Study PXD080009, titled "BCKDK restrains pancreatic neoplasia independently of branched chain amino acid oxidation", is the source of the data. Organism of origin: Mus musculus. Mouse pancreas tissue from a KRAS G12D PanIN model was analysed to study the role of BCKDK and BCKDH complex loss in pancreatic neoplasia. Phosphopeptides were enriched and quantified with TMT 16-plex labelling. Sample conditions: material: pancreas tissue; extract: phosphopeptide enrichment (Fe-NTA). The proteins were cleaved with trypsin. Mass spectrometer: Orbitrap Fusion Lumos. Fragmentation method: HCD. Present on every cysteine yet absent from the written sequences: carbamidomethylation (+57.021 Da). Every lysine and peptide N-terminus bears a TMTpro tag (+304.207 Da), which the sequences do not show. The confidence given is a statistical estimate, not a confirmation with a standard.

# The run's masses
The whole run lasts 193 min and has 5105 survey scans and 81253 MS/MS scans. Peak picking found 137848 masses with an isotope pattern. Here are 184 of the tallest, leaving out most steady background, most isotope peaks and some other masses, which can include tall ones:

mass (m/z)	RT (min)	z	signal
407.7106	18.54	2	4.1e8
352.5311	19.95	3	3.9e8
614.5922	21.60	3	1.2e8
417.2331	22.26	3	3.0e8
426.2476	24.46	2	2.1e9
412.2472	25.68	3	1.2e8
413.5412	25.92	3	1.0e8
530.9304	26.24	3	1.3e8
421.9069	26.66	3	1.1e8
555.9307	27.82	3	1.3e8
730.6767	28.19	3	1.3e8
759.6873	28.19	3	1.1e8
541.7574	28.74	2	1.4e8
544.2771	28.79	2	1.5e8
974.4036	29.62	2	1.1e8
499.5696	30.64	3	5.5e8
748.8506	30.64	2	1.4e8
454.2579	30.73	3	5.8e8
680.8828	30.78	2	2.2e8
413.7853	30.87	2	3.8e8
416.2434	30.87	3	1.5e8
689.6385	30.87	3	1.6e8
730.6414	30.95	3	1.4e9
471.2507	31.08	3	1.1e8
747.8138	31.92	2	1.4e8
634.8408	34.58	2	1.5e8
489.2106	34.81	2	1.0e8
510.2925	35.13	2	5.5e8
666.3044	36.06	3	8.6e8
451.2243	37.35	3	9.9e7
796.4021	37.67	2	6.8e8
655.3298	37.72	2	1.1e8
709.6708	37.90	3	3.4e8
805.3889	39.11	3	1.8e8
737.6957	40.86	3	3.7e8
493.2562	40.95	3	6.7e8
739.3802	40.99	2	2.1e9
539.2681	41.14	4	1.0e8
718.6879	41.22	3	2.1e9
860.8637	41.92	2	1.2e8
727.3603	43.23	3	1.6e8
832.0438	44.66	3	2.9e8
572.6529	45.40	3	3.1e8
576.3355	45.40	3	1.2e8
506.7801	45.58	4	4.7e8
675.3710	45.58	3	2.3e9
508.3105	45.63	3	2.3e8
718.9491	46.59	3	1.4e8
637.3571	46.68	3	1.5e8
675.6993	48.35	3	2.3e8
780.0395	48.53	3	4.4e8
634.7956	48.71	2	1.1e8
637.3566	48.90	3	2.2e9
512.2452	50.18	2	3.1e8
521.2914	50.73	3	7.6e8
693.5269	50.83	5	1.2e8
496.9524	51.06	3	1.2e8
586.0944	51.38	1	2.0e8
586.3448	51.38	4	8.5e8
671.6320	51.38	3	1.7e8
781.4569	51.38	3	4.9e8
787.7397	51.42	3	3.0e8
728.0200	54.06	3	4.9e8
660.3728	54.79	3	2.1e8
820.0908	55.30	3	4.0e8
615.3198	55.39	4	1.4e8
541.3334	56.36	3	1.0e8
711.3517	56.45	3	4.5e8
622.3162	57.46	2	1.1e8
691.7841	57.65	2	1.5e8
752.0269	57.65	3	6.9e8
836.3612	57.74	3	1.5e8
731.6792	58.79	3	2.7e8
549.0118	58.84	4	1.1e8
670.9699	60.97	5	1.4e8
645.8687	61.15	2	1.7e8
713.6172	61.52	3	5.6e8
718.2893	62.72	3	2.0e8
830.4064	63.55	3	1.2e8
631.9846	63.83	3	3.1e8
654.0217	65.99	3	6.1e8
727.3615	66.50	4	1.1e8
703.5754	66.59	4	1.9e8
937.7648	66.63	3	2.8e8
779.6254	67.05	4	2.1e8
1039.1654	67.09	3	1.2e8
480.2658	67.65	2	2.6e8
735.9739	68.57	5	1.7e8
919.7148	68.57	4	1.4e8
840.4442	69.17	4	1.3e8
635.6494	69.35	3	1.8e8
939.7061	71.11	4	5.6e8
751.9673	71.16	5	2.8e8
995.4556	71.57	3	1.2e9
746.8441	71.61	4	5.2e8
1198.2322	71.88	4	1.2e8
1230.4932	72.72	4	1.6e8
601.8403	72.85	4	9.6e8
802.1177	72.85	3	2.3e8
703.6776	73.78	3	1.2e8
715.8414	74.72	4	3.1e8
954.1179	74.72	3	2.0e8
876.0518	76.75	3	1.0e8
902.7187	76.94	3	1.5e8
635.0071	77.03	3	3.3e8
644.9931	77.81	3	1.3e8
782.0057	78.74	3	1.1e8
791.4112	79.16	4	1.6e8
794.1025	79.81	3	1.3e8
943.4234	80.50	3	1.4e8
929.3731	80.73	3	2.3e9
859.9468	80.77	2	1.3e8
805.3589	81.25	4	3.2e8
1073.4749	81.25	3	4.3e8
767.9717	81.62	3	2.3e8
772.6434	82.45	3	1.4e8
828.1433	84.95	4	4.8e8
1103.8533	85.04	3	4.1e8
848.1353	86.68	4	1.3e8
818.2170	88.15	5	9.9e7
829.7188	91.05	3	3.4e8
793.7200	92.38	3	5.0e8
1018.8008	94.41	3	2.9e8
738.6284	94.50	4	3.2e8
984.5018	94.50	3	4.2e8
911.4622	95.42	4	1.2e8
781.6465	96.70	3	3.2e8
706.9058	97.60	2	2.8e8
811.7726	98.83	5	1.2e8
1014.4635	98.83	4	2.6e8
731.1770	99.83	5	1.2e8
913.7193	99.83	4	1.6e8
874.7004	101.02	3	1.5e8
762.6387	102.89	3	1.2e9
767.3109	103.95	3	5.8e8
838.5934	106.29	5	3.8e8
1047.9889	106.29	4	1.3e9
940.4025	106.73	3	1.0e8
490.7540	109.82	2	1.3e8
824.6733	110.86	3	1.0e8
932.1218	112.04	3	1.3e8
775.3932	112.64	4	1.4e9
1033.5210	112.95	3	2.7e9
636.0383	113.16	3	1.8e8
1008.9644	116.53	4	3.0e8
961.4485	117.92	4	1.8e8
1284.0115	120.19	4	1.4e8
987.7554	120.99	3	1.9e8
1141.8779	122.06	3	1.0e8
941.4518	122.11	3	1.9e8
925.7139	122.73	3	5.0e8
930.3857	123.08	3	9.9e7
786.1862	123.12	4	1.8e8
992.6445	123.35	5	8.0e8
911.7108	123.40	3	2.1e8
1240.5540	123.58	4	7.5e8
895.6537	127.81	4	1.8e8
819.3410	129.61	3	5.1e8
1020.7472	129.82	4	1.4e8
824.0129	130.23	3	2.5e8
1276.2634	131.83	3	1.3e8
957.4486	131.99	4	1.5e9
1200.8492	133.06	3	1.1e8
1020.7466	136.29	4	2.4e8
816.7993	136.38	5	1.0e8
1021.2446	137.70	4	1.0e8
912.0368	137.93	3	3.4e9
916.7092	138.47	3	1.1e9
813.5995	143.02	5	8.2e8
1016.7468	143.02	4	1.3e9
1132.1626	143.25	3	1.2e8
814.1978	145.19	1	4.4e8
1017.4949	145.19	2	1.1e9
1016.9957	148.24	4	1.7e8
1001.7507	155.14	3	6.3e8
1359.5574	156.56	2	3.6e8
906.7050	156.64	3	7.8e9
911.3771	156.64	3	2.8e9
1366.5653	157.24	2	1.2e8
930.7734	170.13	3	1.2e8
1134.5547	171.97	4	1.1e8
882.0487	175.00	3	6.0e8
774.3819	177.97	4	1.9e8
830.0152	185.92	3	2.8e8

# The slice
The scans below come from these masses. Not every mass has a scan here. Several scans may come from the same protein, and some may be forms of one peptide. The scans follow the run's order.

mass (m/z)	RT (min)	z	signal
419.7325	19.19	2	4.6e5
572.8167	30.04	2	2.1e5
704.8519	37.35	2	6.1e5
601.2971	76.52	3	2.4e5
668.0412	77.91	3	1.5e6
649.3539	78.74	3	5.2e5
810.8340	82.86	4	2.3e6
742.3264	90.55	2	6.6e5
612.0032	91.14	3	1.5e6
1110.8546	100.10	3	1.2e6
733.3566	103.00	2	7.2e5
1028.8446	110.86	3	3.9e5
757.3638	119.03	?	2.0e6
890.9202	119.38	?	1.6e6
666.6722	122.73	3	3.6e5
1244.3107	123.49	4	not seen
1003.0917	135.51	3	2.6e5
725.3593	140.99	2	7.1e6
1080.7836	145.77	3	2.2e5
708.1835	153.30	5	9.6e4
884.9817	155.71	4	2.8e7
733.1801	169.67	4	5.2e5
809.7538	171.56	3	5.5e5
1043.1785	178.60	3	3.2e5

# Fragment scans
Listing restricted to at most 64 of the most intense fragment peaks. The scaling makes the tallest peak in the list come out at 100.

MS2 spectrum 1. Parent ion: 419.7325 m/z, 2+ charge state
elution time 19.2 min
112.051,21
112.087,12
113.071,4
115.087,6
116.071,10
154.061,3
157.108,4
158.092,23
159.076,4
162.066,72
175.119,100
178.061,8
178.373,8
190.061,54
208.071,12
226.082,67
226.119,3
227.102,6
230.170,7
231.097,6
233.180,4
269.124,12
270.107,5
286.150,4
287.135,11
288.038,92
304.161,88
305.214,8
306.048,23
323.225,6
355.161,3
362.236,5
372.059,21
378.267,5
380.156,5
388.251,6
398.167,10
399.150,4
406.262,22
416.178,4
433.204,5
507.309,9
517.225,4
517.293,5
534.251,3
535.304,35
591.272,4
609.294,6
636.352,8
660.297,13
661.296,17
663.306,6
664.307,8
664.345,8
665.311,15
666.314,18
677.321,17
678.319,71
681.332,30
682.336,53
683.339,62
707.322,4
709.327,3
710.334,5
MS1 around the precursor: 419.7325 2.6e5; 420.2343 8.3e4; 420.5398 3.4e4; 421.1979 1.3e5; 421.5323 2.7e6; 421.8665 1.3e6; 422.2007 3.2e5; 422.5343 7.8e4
Peak labels: nothing assigned
First choice: unidentified

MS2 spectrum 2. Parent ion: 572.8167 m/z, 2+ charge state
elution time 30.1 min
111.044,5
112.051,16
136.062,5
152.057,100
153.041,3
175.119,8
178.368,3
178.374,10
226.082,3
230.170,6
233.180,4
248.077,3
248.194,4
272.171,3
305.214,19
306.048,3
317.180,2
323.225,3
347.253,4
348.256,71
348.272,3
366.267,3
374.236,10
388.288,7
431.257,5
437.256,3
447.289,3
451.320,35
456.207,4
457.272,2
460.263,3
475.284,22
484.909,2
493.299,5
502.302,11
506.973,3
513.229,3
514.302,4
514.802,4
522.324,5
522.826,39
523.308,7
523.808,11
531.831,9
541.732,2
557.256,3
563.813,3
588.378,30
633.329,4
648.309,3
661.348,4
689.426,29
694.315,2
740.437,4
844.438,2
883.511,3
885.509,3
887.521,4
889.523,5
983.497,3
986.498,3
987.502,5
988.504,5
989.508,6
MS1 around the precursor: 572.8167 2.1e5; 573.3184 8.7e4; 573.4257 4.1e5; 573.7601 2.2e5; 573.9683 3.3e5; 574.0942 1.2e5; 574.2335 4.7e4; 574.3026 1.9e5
Peak labels: nothing assigned
First choice: not identified

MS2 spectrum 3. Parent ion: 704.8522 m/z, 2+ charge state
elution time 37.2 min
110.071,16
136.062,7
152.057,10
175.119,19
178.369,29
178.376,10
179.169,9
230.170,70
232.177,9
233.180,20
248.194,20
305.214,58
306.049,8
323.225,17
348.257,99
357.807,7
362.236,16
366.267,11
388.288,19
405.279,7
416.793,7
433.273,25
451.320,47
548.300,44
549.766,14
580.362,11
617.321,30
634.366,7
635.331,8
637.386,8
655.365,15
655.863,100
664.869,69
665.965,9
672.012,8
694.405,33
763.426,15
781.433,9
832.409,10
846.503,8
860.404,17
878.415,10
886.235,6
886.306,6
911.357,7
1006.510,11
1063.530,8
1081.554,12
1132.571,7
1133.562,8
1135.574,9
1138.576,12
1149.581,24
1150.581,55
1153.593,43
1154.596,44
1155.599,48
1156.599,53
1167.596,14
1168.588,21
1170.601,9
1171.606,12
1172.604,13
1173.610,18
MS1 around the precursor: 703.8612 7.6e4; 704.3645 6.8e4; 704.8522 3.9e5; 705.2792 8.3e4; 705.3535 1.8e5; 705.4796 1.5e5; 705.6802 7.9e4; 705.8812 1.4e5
Peak labels:
- y1+, 451.320
- y2+, 580.362
- y3+, 637.386
- y4+, 694.405
- b1+, 362.236
- b2+, 433.273
- b3+, 548.300
- y5-H3PO4+, 763.426
- b4-H3PO4+, 617.321
- b7-H3PO4+, 860.404
- a2+, 405.279
- p-H3PO4++, 655.863
- intact tag, 305.214
First choice: GADS[+79.9663]GGEK - confident, 99%
Protein: Protein PBDC1 (Pbdc1, Q9D0B6)

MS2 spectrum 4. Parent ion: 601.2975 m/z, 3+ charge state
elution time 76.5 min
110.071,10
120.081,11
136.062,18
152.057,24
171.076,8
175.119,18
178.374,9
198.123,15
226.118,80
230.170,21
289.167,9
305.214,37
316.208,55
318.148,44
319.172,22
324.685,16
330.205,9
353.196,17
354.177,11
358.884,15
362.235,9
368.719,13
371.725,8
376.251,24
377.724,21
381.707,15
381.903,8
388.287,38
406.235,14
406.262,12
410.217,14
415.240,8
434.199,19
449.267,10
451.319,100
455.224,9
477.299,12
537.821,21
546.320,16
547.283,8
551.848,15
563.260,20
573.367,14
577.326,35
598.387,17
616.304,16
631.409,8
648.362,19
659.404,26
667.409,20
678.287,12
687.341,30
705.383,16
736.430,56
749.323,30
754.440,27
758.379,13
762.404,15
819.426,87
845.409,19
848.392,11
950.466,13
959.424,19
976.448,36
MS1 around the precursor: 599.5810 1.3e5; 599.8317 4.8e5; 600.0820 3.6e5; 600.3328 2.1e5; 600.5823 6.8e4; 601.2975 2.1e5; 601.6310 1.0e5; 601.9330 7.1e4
Peak labels:
- y1+, 451.319
- y2+, 598.387
- b1+, 362.235
- b2+, 449.267
- b3+, 577.326
- b4+, 648.362
- b5+, 705.383
- b6+, 762.404
- b7+, 819.426
- b8+, 950.466
- y3-H3PO4+, 667.409
- y4-H3PO4+, 754.440
- y4-H3PO4++, 377.724
- imm(F), 120.081
- intact tag, 305.214
First choice: GSQAGGGMSS[+79.9663]FK - fairly confident, 95%; or GSQAGGGMS[+79.9663]SFK - doubtful, 5%
The peaks do not settle the modification site.
Protein: Seminal vesicle secretory protein 5 (Svs5, P30933)

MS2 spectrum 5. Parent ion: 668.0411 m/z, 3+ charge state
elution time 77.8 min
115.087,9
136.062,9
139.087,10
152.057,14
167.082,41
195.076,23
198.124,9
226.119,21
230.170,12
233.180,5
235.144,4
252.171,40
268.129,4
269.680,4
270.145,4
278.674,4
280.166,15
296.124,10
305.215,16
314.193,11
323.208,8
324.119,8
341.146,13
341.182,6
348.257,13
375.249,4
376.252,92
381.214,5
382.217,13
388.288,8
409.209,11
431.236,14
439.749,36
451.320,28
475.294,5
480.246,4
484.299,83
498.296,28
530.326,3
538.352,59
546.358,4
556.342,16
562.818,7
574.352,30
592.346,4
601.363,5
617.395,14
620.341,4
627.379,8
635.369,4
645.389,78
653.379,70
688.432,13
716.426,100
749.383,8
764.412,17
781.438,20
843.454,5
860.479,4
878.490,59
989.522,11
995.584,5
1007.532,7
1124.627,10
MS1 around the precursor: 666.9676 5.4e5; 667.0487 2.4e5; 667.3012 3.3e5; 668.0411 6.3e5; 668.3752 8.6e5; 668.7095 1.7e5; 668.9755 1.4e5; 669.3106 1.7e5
Peak labels:
- y1+, 451.320
- y4+, 781.438
- y5+, 878.490
- y5++, 439.749
- b1+, 376.252
- b7+, 1124.627
- b7++, 562.818
- y4-NH3+, 764.412
- y4-H2O++, 382.217
- y5-H2O+, 860.479
- y5-NH3++, 431.236
- a1+, 348.257
- intact tag, 305.215
First choice: AHFPNPRPDTNK - fairly confident, 90%
Protein: Centrosomal protein of 85 kDa (Cep85, Q8BMK0)

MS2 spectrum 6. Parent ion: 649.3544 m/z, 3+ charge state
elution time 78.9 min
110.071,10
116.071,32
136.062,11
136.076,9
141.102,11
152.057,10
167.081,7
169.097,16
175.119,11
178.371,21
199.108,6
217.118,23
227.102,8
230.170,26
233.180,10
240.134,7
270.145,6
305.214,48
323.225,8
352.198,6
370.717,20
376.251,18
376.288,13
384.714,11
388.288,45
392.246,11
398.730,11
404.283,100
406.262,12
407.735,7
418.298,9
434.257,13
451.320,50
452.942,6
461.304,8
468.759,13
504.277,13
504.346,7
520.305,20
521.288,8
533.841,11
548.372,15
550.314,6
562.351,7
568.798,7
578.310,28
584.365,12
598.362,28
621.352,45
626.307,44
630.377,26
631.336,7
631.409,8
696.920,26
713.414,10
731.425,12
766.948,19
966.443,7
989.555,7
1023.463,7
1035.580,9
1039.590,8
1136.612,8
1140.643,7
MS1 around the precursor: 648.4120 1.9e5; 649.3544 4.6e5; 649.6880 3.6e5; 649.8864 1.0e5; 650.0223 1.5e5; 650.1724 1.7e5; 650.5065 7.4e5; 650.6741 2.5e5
Peak labels:
- y1+, 116.071
- y2+, 217.118
- b1+, 404.283
- b3+, 630.377
- b4+, 731.425
- b7++, 696.920
- y2-H2O+, 199.108
- b4-H2O+, 713.414
- b9-H3PO4++, 766.948
- a1+, 376.288
- int PETTQK, 989.555
- intact tag, 305.214
First choice: VPETTQKAS[+79.9663]VTP - leaning, 65%; or VPETT[+79.9663]QKASVTP - doubtful, 30%
The peaks do not settle the modification site.
Protein: GTP:AMP phosphotransferase AK3, mitochondrial (Ak3, Q9WTP7)

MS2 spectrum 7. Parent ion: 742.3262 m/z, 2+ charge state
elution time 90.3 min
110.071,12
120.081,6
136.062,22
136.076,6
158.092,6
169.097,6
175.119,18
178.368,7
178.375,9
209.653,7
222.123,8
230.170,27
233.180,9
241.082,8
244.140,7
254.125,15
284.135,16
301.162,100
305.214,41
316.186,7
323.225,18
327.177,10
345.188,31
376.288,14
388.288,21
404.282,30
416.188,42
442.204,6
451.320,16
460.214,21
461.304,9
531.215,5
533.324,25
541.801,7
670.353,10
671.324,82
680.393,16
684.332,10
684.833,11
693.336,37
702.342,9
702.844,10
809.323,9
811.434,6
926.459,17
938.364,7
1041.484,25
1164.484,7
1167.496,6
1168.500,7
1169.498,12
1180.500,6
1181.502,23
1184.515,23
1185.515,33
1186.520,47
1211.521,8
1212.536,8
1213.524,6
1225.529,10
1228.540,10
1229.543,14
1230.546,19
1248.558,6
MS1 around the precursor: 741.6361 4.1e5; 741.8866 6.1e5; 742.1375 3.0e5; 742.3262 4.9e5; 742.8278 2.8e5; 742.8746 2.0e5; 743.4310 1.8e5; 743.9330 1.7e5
Peak labels:
- y1+, 175.119
- b1+, 404.282
- b2+, 533.324
- b3+, 680.393
- b4+, 811.434
- b5+, 926.459
- b6+, 1041.484
- y1-NH3+, 158.092
- y2-H3PO4+, 244.140
- y3-H3PO4+, 345.188
- y4-H3PO4+, 460.214
- a1+, 376.288
- p-H3PO4++, 693.336
- imm(F), 120.081
- intact tag, 305.214
First choice: VEFMDDTS[+79.9663]R - fairly confident, 95%
Protein: Small ribosomal subunit protein eS28 (Rps28, P62858)

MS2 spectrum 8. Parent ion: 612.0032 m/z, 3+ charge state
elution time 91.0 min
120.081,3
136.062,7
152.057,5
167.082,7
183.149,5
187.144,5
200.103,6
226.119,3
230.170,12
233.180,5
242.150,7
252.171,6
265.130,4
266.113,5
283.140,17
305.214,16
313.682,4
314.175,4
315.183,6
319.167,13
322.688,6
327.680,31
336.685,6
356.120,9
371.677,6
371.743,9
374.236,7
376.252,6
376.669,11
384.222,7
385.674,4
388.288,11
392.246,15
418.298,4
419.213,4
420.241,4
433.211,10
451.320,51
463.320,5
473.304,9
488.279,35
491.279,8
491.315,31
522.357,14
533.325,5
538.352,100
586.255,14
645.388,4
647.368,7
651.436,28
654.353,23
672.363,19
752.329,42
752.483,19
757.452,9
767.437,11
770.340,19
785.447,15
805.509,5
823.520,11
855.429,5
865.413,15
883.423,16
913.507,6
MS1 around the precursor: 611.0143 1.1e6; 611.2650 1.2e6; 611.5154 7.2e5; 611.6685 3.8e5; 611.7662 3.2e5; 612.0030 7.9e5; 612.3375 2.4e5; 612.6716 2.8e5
Peak labels:
- y1+, 451.320
- y2+, 538.352
- y3+, 651.436
- y4+, 752.483
- y5+, 823.520
- b2+, 586.255
- b4+, 770.340
- b5+, 883.423
- y5-H2O+, 805.509
- b2-H3PO4+, 488.279
- b4-H3PO4+, 672.363
- b4-H2O+, 752.329
- b5-H3PO4+, 785.447
- b5-H2O+, 865.413
- b6-H3PO4+, 913.507
- a5+, 855.429
- int QA, 200.103
- int IQ, 242.150
- intact tag, 305.214
First choice: S[+79.9663]NPSIQATLSK - confident, 99%
Protein: CREB-regulated transcription coactivator 3 (Crtc3, Q91X84)

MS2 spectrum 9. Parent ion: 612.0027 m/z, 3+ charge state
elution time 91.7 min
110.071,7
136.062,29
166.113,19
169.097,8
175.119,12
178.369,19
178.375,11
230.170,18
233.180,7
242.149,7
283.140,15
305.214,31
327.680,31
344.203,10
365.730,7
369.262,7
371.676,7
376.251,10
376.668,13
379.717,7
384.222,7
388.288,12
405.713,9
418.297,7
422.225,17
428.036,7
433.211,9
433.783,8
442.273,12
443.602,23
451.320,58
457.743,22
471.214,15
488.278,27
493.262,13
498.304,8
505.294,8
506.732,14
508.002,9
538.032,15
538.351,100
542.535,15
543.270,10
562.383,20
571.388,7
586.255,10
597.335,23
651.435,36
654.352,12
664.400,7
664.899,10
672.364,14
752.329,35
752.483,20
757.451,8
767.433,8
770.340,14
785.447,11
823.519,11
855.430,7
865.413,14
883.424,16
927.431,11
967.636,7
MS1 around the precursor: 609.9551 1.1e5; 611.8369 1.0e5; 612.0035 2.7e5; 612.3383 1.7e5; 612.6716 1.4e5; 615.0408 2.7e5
The same precursor as scan 8. Recurring here: scan 8's b2+, b4+, b5+, y1+, y2+, y3+, y4+ and y5+.
Peak labels:
- y1+, 451.320
- y2+, 538.351
- y3+, 651.435
- y4+, 752.483
- y5+, 823.519
- b2+, 586.255
- b4+, 770.340
- b5+, 883.424
- b2-H3PO4+, 488.278
- b4-H3PO4+, 672.364
- b4-H2O+, 752.329
- b5-H3PO4+, 785.447
- b5-H2O+, 865.413
- a5+, 855.430
- intact tag, 305.214
First choice: S[+79.9663]NPSIQATLSK - confident, 99%
Protein: CREB-regulated transcription coactivator 3 (Crtc3, Q91X84)

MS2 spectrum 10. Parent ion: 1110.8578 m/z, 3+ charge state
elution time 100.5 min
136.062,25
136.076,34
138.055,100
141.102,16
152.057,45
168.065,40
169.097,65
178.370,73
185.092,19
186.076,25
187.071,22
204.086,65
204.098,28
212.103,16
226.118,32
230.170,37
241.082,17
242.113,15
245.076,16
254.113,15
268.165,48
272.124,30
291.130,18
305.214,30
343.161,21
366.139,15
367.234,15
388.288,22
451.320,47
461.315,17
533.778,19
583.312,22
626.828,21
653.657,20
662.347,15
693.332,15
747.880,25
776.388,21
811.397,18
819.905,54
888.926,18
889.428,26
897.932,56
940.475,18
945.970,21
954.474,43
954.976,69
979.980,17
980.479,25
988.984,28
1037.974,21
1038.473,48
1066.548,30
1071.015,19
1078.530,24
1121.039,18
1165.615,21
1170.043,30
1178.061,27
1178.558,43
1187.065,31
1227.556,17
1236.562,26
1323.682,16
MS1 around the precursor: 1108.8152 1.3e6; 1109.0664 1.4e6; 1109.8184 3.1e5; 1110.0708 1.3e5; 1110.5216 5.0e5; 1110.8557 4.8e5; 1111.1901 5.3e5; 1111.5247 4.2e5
Peak labels:
- y7+, 811.397
- y14++, 747.880
- y15++, 776.388
- b1+, 461.315
- b11++, 889.428
- b14-H3PO4++, 954.976
- intact tag, 305.214
First choice: REVRVEES[+79.9663]T[+79.9663]QVGGDPFPAVFGDFLGR with an M+2 precursor - doubtful, 30%
Protein: Filamin-C (Flnc, Q8VHX6), if the peptide is right

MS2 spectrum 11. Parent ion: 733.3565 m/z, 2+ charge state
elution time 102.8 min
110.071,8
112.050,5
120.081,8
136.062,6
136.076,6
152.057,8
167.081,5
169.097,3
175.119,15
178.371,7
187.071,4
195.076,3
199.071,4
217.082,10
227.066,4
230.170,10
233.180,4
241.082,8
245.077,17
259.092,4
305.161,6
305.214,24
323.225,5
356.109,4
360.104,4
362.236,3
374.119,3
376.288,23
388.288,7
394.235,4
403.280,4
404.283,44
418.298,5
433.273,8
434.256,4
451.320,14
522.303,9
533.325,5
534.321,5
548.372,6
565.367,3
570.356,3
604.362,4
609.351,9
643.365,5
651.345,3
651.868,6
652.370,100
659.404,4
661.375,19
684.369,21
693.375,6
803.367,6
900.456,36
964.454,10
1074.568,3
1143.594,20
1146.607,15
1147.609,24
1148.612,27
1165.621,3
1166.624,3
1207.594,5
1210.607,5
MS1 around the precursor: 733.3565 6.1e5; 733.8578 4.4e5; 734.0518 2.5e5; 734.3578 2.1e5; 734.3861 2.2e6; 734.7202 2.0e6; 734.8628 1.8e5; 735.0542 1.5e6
Peak labels:
- y1+, 175.119
- y4+, 522.303
- y5+, 651.345
- b1+, 404.283
- y2-NH3+, 305.161
- y8-H3PO4+, 964.454
- b3-H3PO4+, 570.356
- a1+, 376.288
- p-H3PO4++, 684.369
- imm(F), 120.081
- intact tag, 305.214
First choice: VPS[+79.9663]M[+15.9949]ESLFR - confident, 99%
Protein: Golgin subfamily A member 4 (Golga4, Q91VW5)

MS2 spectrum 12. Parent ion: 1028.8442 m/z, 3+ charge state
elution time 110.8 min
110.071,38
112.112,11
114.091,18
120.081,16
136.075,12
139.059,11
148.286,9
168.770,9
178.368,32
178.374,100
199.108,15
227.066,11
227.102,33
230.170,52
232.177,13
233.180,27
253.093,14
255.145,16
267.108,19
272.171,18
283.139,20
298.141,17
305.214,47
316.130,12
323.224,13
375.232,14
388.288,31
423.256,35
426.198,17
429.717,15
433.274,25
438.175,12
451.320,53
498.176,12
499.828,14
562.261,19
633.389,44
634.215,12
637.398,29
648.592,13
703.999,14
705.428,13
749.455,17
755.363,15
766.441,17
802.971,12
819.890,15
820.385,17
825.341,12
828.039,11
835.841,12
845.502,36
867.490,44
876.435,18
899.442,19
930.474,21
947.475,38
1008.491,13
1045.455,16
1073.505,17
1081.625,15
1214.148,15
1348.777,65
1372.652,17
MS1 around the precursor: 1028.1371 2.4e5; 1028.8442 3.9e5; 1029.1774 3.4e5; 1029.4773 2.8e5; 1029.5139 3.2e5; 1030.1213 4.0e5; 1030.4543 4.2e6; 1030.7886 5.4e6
Peak labels:
- y1+, 451.320
- y2+, 637.398
- y3+, 766.441
- y4+, 867.490
- y6+, 1081.625
- y9+, 1348.777
- b1+, 433.274
- b7+, 1045.455
- b6-H3PO4+, 876.435
- b7-H3PO4+, 947.475
- b11-H3PO4+, 1372.652
- b12-H3PO4++, 755.363
- b13-H3PO4++, 819.890
- int APE, 298.141
- int PEAQ, 426.198
- imm(H), 110.071
- intact tag, 305.214
- b13-H3PO4++ 13C, 820.385
First choice: QS[+79.9663]STADAPEAQHEPGITITEWK - tentative, 45%; or QSS[+79.9663]TADAPEAQHEPGITITEWK - doubtful, 35%; or QSST[+79.9663]ADAPEAQHEPGITITEWK - doubtful, 15%
The peaks do not settle the modification site.
Protein: Phosphorylase b kinase regulatory subunit beta (Phkb, Q7TSH2)

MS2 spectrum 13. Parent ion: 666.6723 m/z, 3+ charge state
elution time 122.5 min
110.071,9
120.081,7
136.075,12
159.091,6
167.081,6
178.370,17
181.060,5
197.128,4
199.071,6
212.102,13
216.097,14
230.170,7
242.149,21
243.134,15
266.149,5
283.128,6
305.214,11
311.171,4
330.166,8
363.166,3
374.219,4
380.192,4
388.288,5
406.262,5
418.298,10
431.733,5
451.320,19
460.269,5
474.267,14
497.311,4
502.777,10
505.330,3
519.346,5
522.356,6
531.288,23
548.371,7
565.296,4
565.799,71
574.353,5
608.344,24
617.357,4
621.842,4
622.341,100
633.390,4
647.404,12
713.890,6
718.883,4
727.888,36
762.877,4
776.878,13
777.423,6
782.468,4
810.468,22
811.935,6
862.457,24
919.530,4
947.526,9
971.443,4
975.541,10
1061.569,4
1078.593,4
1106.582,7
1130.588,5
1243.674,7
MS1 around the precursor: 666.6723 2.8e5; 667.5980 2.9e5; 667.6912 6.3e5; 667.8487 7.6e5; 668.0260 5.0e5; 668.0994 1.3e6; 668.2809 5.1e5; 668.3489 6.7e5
Peak labels:
- b1+, 418.298
- b2+, 519.346
- b3+, 647.404
- b4+, 810.468
- b5+, 947.526
- b5++, 474.267
- b6++, 502.777
- b7+, 1061.569
- b7++, 531.288
- b11++, 776.878
- y2-H2O+, 242.149
- y2-NH3+, 243.134
- y3-NH3+, 330.166
- b8-H3PO4+, 1130.588
- b8-H3PO4++, 565.799
- b9-H3PO4+, 1243.674
- b9-H3PO4++, 622.341
- b11-H3PO4++, 727.888
- b12-H3PO4++, 777.423
- a4+, 782.468
- a5+, 919.530
- int PN, 212.102
- int SQ, 216.097
- int PNV, 311.171
- imm(H), 110.071
- imm(Y), 136.075
- intact tag, 305.214
First choice: LTQYHGGS[+79.9663]LPNVSQL - confident, 99%
Protein: CREB-regulated transcription coactivator 3 (Crtc3, Q91X84)

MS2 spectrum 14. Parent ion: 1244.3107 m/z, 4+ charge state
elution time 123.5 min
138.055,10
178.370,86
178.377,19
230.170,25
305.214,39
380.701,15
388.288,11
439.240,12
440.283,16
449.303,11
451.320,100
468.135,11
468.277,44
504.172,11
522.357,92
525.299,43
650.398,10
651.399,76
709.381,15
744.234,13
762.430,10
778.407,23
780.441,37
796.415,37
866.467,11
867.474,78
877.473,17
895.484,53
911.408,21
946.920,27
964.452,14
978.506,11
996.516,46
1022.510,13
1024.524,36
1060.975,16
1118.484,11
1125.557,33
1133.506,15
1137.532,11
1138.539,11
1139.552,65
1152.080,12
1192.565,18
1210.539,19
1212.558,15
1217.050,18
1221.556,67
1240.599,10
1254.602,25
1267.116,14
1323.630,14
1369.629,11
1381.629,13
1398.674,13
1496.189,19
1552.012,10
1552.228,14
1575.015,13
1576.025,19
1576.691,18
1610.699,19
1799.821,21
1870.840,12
Peak labels: nothing assigned
First choice: no peptide assigned

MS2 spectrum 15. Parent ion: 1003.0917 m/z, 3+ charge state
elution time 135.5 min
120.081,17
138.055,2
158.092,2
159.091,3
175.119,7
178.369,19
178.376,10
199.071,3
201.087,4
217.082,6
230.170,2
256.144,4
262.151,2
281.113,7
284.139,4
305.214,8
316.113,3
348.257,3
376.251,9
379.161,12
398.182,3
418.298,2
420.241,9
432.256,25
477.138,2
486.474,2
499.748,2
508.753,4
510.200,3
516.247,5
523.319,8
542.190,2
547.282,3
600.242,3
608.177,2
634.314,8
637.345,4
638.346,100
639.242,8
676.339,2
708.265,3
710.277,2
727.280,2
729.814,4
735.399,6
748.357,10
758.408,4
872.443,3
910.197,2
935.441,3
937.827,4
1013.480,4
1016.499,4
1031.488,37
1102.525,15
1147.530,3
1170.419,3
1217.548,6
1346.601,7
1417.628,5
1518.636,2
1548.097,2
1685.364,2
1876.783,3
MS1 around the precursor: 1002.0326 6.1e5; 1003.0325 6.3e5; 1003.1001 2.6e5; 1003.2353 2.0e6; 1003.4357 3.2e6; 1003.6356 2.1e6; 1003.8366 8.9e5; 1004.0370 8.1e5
Peak labels:
- y1+, 175.119
- y2+, 262.151
- y4+, 432.256
- y5+, 547.282
- y6+, 634.314
- y7+, 748.357
- y9+, 1031.488
- y9++, 516.247
- y10+, 1102.525
- y11+, 1217.548
- y12+, 1346.601
- y13+, 1417.628
- b1+, 376.251
- b2+, 523.319
- b3+, 638.346
- b4+, 735.399
- y1-NH3+, 158.092
- y9-H2O+, 1013.480
- b7-H3PO4+, 1016.499
- b8-H3PO4+, 1147.530
- a1+, 348.257
- int ES-H2O, 199.071
- int EA, 201.087
- int ES, 217.082
- int PW-CO, 256.144
- int PW, 284.139
- int AED, 316.113
- int PWN, 398.182
- int DPPS[+79.9663], 477.138
- int PWNSD, 600.242
- int PPS[+79.9663]DM, 608.177
- imm(F), 120.081
- imm(W), 159.091
- intact tag, 305.214
First choice: AFDPPS[+79.9663]DMESEAEDAPWNSDGLSR - confident, 98%
Protein: Golgin subfamily A member 4 (Golga4, Q91VW5)

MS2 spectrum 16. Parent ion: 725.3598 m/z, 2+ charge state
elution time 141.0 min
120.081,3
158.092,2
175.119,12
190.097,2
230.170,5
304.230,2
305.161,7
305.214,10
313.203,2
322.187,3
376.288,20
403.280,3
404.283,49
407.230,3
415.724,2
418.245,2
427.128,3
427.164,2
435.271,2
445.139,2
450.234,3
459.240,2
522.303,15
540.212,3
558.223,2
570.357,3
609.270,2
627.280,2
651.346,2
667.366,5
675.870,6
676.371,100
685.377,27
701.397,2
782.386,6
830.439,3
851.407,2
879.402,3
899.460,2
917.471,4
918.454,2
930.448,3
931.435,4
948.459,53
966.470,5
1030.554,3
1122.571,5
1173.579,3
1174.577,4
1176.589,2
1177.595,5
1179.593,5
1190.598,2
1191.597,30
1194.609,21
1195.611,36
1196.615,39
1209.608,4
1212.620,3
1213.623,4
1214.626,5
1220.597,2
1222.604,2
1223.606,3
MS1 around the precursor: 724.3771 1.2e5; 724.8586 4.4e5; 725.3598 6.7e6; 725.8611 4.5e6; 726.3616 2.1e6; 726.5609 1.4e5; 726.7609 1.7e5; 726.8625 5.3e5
Compared with scan 11, the neutral mass is about 15.99 Da lighter. Recurring here: that scan's b1+, y1+, y4+ and y5+.
Peak labels:
- y1+, 175.119
- y2+, 322.187
- y3+, 435.271
- y4+, 522.303
- y5+, 651.346
- y6+, 782.386
- b1+, 404.283
- y1-NH3+, 158.092
- y2-NH3+, 305.161
- y3-NH3+, 418.245
- y7-H3PO4+, 851.407
- y8-H3PO4+, 948.459
- b3-H3PO4+, 570.357
- b4-H3PO4+, 701.397
- b5-H3PO4+, 830.439
- b6-H3PO4+, 917.471
- b7-H3PO4+, 1030.554
- a1+, 376.288
- p-H3PO4++, 676.371
- imm(F), 120.081
- intact tag, 305.214
First choice: VPS[+79.9663]MESLFR - confident, 99%
Protein: Golgin subfamily A member 4 (Golga4, Q91VW5)

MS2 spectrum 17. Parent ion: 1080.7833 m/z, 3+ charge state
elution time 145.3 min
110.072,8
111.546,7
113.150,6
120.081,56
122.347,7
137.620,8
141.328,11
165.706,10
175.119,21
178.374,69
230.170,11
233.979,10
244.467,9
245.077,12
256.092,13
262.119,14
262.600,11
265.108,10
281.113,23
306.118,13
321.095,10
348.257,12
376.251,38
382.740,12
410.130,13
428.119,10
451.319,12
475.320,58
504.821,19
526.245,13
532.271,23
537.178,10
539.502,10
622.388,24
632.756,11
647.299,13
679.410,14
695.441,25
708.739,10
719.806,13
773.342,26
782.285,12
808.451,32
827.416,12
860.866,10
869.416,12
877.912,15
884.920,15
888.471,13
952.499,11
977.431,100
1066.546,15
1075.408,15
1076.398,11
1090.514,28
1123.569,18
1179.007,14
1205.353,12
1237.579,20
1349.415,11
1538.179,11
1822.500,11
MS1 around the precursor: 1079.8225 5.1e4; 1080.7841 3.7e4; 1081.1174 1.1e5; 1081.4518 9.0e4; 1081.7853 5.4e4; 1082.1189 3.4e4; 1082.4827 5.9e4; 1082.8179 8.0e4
Peak labels:
- y1+, 175.119
- y4+, 532.271
- y5+, 647.299
- y9+, 1075.408
- b1+, 376.251
- b2+, 475.320
- b3+, 622.388
- b4+, 679.410
- b5+, 808.451
- b7+, 952.499
- b9+, 1066.546
- b10+, 1123.569
- y7-H3PO4+, 773.342
- y9-H3PO4+, 977.431
- y10-H3PO4+, 1090.514
- y11-H3PO4+, 1237.579
- a1+, 348.257
- int ED, 245.077
- int GFG, 262.119
- imm(F), 120.081
First choice: AVFGESGGGGGS[+79.9663]GEDEQFLGFGS[+79.9663]DEEVR - confident, 99%
Protein: Histone-lysine N-methyltransferase 2A (Kmt2a, P55200)

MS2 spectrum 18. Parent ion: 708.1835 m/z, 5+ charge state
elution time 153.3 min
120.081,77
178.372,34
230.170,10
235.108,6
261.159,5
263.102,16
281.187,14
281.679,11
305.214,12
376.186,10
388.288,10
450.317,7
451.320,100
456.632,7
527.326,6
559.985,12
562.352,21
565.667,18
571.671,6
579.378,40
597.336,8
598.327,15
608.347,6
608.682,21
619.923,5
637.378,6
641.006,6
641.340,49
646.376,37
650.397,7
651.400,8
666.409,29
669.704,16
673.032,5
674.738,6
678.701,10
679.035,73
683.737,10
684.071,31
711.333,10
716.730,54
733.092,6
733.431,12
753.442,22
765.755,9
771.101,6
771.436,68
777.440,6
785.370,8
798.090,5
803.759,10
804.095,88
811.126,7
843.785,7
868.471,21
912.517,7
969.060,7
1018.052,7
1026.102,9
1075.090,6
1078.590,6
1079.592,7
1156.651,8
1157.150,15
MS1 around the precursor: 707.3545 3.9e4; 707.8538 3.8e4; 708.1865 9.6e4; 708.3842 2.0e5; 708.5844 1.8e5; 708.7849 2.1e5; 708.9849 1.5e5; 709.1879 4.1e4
Peak labels:
- y1+, 451.320
- y2+, 579.378
- y3+, 666.409
- y4+, 753.442
- b4++, 733.431
- b6+++, 559.985
- b7+++, 598.327
- b8+++, 641.340
- b9++, 1018.052
- b9+++, 679.035
- b10+++, 716.730
- b11+++, 765.755
- b12+++, 804.095
- y2-NH3+, 562.352
- y2-NH3++, 281.679
- b3-H3PO4++, 619.923
- b8-H3PO4++, 912.517
- b9-H3PO4++, 969.060
- b12-H3PO4++, 1156.651
- int FD-CO, 235.108
- int LF, 261.159
- int FD, 263.102
- int LFD, 376.186
- imm(F), 120.081
- intact tag, 305.214
- b12-H3PO4++ 13C, 1157.150
First choice: KKS[+79.9663]EPDDELLFDFLNSSQK - confident, 99%
Protein: Golgin subfamily A member 5 (Golga5, Q9QYE6)

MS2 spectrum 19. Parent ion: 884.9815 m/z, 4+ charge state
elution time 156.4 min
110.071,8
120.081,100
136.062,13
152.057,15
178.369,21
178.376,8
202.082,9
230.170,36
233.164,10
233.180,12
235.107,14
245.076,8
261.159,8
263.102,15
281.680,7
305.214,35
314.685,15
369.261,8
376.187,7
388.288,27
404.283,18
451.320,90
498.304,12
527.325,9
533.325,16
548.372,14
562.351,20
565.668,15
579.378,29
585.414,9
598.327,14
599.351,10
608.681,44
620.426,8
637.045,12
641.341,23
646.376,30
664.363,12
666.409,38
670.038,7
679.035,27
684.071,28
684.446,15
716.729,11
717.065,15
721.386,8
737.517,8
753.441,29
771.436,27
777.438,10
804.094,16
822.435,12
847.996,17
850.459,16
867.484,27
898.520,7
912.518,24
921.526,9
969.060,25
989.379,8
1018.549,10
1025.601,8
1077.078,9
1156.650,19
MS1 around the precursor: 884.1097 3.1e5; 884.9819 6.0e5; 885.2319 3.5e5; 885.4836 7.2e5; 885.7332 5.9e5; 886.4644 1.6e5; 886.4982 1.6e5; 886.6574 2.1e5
The same neutral mass as scan 18, at another charge, but 3 min later. Recurring here: that scan's b8+++, b9+++, b10+++, b12+++, y1+, y2+, y3+ and y4+.
Peak labels:
- y1+, 451.320
- y2+, 579.378
- y3+, 666.409
- y4+, 753.441
- y5+, 867.484
- b1+, 737.517
- b1++, 369.261
- b2++, 585.414
- b7+++, 598.327
- b8+++, 641.341
- b9+++, 679.035
- b10+++, 716.729
- b12+++, 804.094
- y2-NH3+, 562.351
- y2-NH3++, 281.680
- y5-NH3+, 850.459
- b4-H3PO4++, 684.446
- b7-H3PO4++, 847.996
- b8-H3PO4++, 912.518
- b9-H3PO4++, 969.060
- b10-H3PO4++, 1025.601
- b12-H3PO4++, 1156.650
- int NS, 202.082
- int LF-CO, 233.164
- int FD-CO, 235.107
- int DE, 245.076
- int LF, 261.159
- int FD, 263.102
- int LFD, 376.187
- imm(F), 120.081
- intact tag, 305.214
- b10+++ 13C, 717.065
First choice: KKS[+79.9663]EPDDELLFDFLNSSQK - confident, 99%
Protein: Golgin subfamily A member 5 (Golga5, Q9QYE6)

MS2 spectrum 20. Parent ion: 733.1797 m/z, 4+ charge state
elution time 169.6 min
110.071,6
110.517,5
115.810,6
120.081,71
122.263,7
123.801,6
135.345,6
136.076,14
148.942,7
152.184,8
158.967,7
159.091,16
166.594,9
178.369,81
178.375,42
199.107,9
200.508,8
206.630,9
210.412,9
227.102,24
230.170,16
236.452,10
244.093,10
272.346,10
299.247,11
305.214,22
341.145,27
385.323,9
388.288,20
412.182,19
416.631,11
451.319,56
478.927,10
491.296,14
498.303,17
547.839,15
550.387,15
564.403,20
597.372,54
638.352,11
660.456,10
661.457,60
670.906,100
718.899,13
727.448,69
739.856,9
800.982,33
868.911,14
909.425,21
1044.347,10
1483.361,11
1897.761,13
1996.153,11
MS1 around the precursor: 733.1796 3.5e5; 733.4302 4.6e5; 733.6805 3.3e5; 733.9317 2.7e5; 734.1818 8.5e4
Peak labels:
- y1+, 451.319
- y2+, 564.403
- y3+, 661.457
- b3++, 491.296
- b4++, 547.839
- b5++, 597.372
- b6++, 670.906
- b7++, 727.448
- b8++, 800.982
- int PE-CO, 199.107
- int PE, 227.102
- int EN, 244.093
- int PEN, 341.145
- int APEN, 412.182
- imm(F), 120.081
- imm(W), 159.091
- intact tag, 305.214
First choice: KEDLVFIFWAPENAPLK - confident, 99%
Protein: Cofilin-1 (Cfl1, P18760)

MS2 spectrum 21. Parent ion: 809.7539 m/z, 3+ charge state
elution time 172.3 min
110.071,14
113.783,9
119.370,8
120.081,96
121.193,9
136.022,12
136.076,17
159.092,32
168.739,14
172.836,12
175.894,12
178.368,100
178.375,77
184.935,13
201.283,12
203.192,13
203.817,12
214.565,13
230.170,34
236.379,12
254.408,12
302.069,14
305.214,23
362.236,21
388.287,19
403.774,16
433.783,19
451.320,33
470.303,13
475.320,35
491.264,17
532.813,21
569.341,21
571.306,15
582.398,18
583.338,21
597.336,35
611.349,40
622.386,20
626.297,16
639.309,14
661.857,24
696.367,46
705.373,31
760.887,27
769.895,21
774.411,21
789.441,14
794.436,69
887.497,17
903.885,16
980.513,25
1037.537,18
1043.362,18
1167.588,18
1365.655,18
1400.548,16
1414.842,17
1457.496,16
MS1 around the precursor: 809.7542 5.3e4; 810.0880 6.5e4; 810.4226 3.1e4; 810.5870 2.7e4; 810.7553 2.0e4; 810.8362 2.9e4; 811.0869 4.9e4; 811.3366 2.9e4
Peak labels:
- y1+, 451.320
- y2+, 611.349
- y3+, 774.411
- y4+, 887.497
- b1+, 362.236
- b2+, 475.320
- b3+, 622.386
- b5+, 794.436
- b6+, 980.513
- imm(F), 120.081
- imm(Y), 136.076
- imm(W), 159.092
- intact tag, 305.214
First choice: GIFGDWSDSISALYCK - confident, 99%
Protein: Syncollin (Sycn, Q8VCK7)

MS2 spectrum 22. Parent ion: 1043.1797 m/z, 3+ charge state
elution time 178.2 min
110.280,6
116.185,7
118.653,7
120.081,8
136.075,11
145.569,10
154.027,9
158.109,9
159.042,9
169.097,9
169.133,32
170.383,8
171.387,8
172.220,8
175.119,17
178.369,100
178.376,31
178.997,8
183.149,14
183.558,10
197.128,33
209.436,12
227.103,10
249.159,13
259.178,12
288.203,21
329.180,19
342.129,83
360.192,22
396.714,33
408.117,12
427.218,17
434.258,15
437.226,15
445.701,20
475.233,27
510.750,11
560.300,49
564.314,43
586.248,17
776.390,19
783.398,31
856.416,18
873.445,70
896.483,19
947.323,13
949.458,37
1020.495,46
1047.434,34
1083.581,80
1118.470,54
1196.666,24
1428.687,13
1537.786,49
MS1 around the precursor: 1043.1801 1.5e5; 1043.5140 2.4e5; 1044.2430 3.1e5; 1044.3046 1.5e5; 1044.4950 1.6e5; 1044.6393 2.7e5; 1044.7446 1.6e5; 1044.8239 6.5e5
Peak labels:
- y1+, 175.119
- y2+, 288.203
- y4+, 564.314
- y6+, 776.390
- y7+, 873.445
- y7++, 437.226
- y9+, 1083.581
- y10+, 1196.666
- y13+, 1537.786
- b1+, 434.258
- b6+, 1047.434
- b7+, 1118.470
- y7-NH3+, 856.416
- b3-H3PO4+, 560.300
- b6-H3PO4+, 949.458
- b7-H3PO4+, 1020.495
- int AP, 169.097
- int PV-CO, 169.133
- int PV, 197.128
- int PE, 227.103
- int PED, 342.129
- int PVY, 360.192
- int PPDFE, 586.248
- imm(F), 120.081
- imm(Y), 136.075
First choice: EGS[+79.9663]PYEAPVYIPEDIPIPPDFELR - confident, 99%
Protein: Histone-lysine N-methyltransferase PRDM16 (Prdm16, A2A935)

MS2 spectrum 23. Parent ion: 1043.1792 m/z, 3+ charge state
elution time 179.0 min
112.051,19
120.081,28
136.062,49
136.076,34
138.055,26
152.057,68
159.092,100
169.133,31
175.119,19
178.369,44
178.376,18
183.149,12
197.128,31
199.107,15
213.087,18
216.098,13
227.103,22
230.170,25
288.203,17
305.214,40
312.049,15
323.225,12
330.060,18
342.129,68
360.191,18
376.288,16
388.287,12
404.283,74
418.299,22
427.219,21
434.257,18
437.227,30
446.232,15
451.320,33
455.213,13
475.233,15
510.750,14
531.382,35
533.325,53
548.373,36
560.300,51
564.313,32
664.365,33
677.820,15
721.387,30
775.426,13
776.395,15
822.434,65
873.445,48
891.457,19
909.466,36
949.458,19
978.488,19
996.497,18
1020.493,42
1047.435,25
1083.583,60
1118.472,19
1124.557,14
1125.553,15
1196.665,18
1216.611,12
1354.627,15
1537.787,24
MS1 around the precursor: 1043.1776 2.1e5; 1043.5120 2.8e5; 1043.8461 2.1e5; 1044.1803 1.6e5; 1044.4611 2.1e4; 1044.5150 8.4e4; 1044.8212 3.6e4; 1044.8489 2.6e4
Same precursor as scan 22. Recurring here: scan 22's y2+, y4+, y6+, y7+, y7++, y9+, y10+ and y13+.
Peak labels:
- y1+, 175.119
- y2+, 288.203
- y4+, 564.313
- y6+, 776.395
- y7+, 873.445
- y7++, 437.227
- y9+, 1083.583
- y10+, 1196.665
- y13+, 1537.787
- b1+, 434.257
- b6+, 1047.435
- b7+, 1118.472
- b3-H3PO4+, 560.300
- b6-H3PO4+, 949.458
- b7-H3PO4+, 1020.493
- b9-H3PO4+, 1216.611
- int PED, 342.129
- int PVY, 360.191
- int IPED, 455.213
- imm(F), 120.081
- imm(Y), 136.076
- intact tag, 305.214
First choice: EGS[+79.9663]PYEAPVYIPEDIPIPPDFELR - confident, 99%
Protein: Histone-lysine N-methyltransferase PRDM16 (Prdm16, A2A935)

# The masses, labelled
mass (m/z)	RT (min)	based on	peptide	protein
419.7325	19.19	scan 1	unknown	-
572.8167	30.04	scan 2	unknown	-
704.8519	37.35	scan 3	GADS[+79.9663]GGEK	Pbdc1
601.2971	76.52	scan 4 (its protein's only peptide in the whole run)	GSQAGGGMSS[+79.9663]FK (site uncertain)	Svs5 (rests on one peptide)
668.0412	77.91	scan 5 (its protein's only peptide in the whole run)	AHFPNPRPDTNK	Cep85 (rests on one peptide)
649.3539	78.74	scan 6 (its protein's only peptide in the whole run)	VPETTQKAS[+79.9663]VTP (site uncertain)	Ak3 (rests on one peptide)
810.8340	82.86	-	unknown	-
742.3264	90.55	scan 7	VEFMDDTS[+79.9663]R	Rps28
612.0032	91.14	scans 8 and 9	S[+79.9663]NPSIQATLSK	Crtc3
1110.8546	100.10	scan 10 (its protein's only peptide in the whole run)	REVRVEES[+79.9663]T[+79.9663]QVGGDPFPAVFGDFLGR with an M+2 precursor (only a guess)	Flnc, if the peptide is right (rests on one peptide)
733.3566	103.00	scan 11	VPS[+79.9663]M[+15.9949]ESLFR	Golga4
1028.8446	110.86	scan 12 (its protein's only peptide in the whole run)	QS[+79.9663]STADAPEAQHEPGITITEWK (site uncertain)	Phkb (rests on one peptide)
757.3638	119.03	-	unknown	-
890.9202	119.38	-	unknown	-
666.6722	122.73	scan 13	LTQYHGGS[+79.9663]LPNVSQL	Crtc3
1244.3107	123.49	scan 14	unknown	-
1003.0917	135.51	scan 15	AFDPPS[+79.9663]DMESEAEDAPWNSDGLSR	Golga4
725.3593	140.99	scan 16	VPS[+79.9663]MESLFR	Golga4
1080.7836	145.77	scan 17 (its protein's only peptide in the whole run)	AVFGESGGGGGS[+79.9663]GEDEQFLGFGS[+79.9663]DEEVR	Kmt2a (rests on one peptide)
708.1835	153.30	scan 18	KKS[+79.9663]EPDDELLFDFLNSSQK	Golga5
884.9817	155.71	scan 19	KKS[+79.9663]EPDDELLFDFLNSSQK	Golga5
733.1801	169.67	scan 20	KEDLVFIFWAPENAPLK	Cfl1
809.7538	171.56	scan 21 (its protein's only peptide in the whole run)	GIFGDWSDSISALYCK	Sycn (rests on one peptide)
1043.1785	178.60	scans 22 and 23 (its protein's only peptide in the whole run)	EGS[+79.9663]PYEAPVYIPEDIPIPPDFELR	Prdm16 (rests on one peptide)

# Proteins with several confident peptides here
- Scans 8, 9 and 13: 2 peptides of CREB-regulated transcription coactivator 3 (Crtc3, Q91X84). These scans cover residues 55-69 and 329-339 of its 619 residues.
- Scans 11, 15 and 16: 2 peptides of Golgin subfamily A member 4 (Golga4, Q91VW5). These scans cover residues 91-99 and 134-157 of its 2238 residues.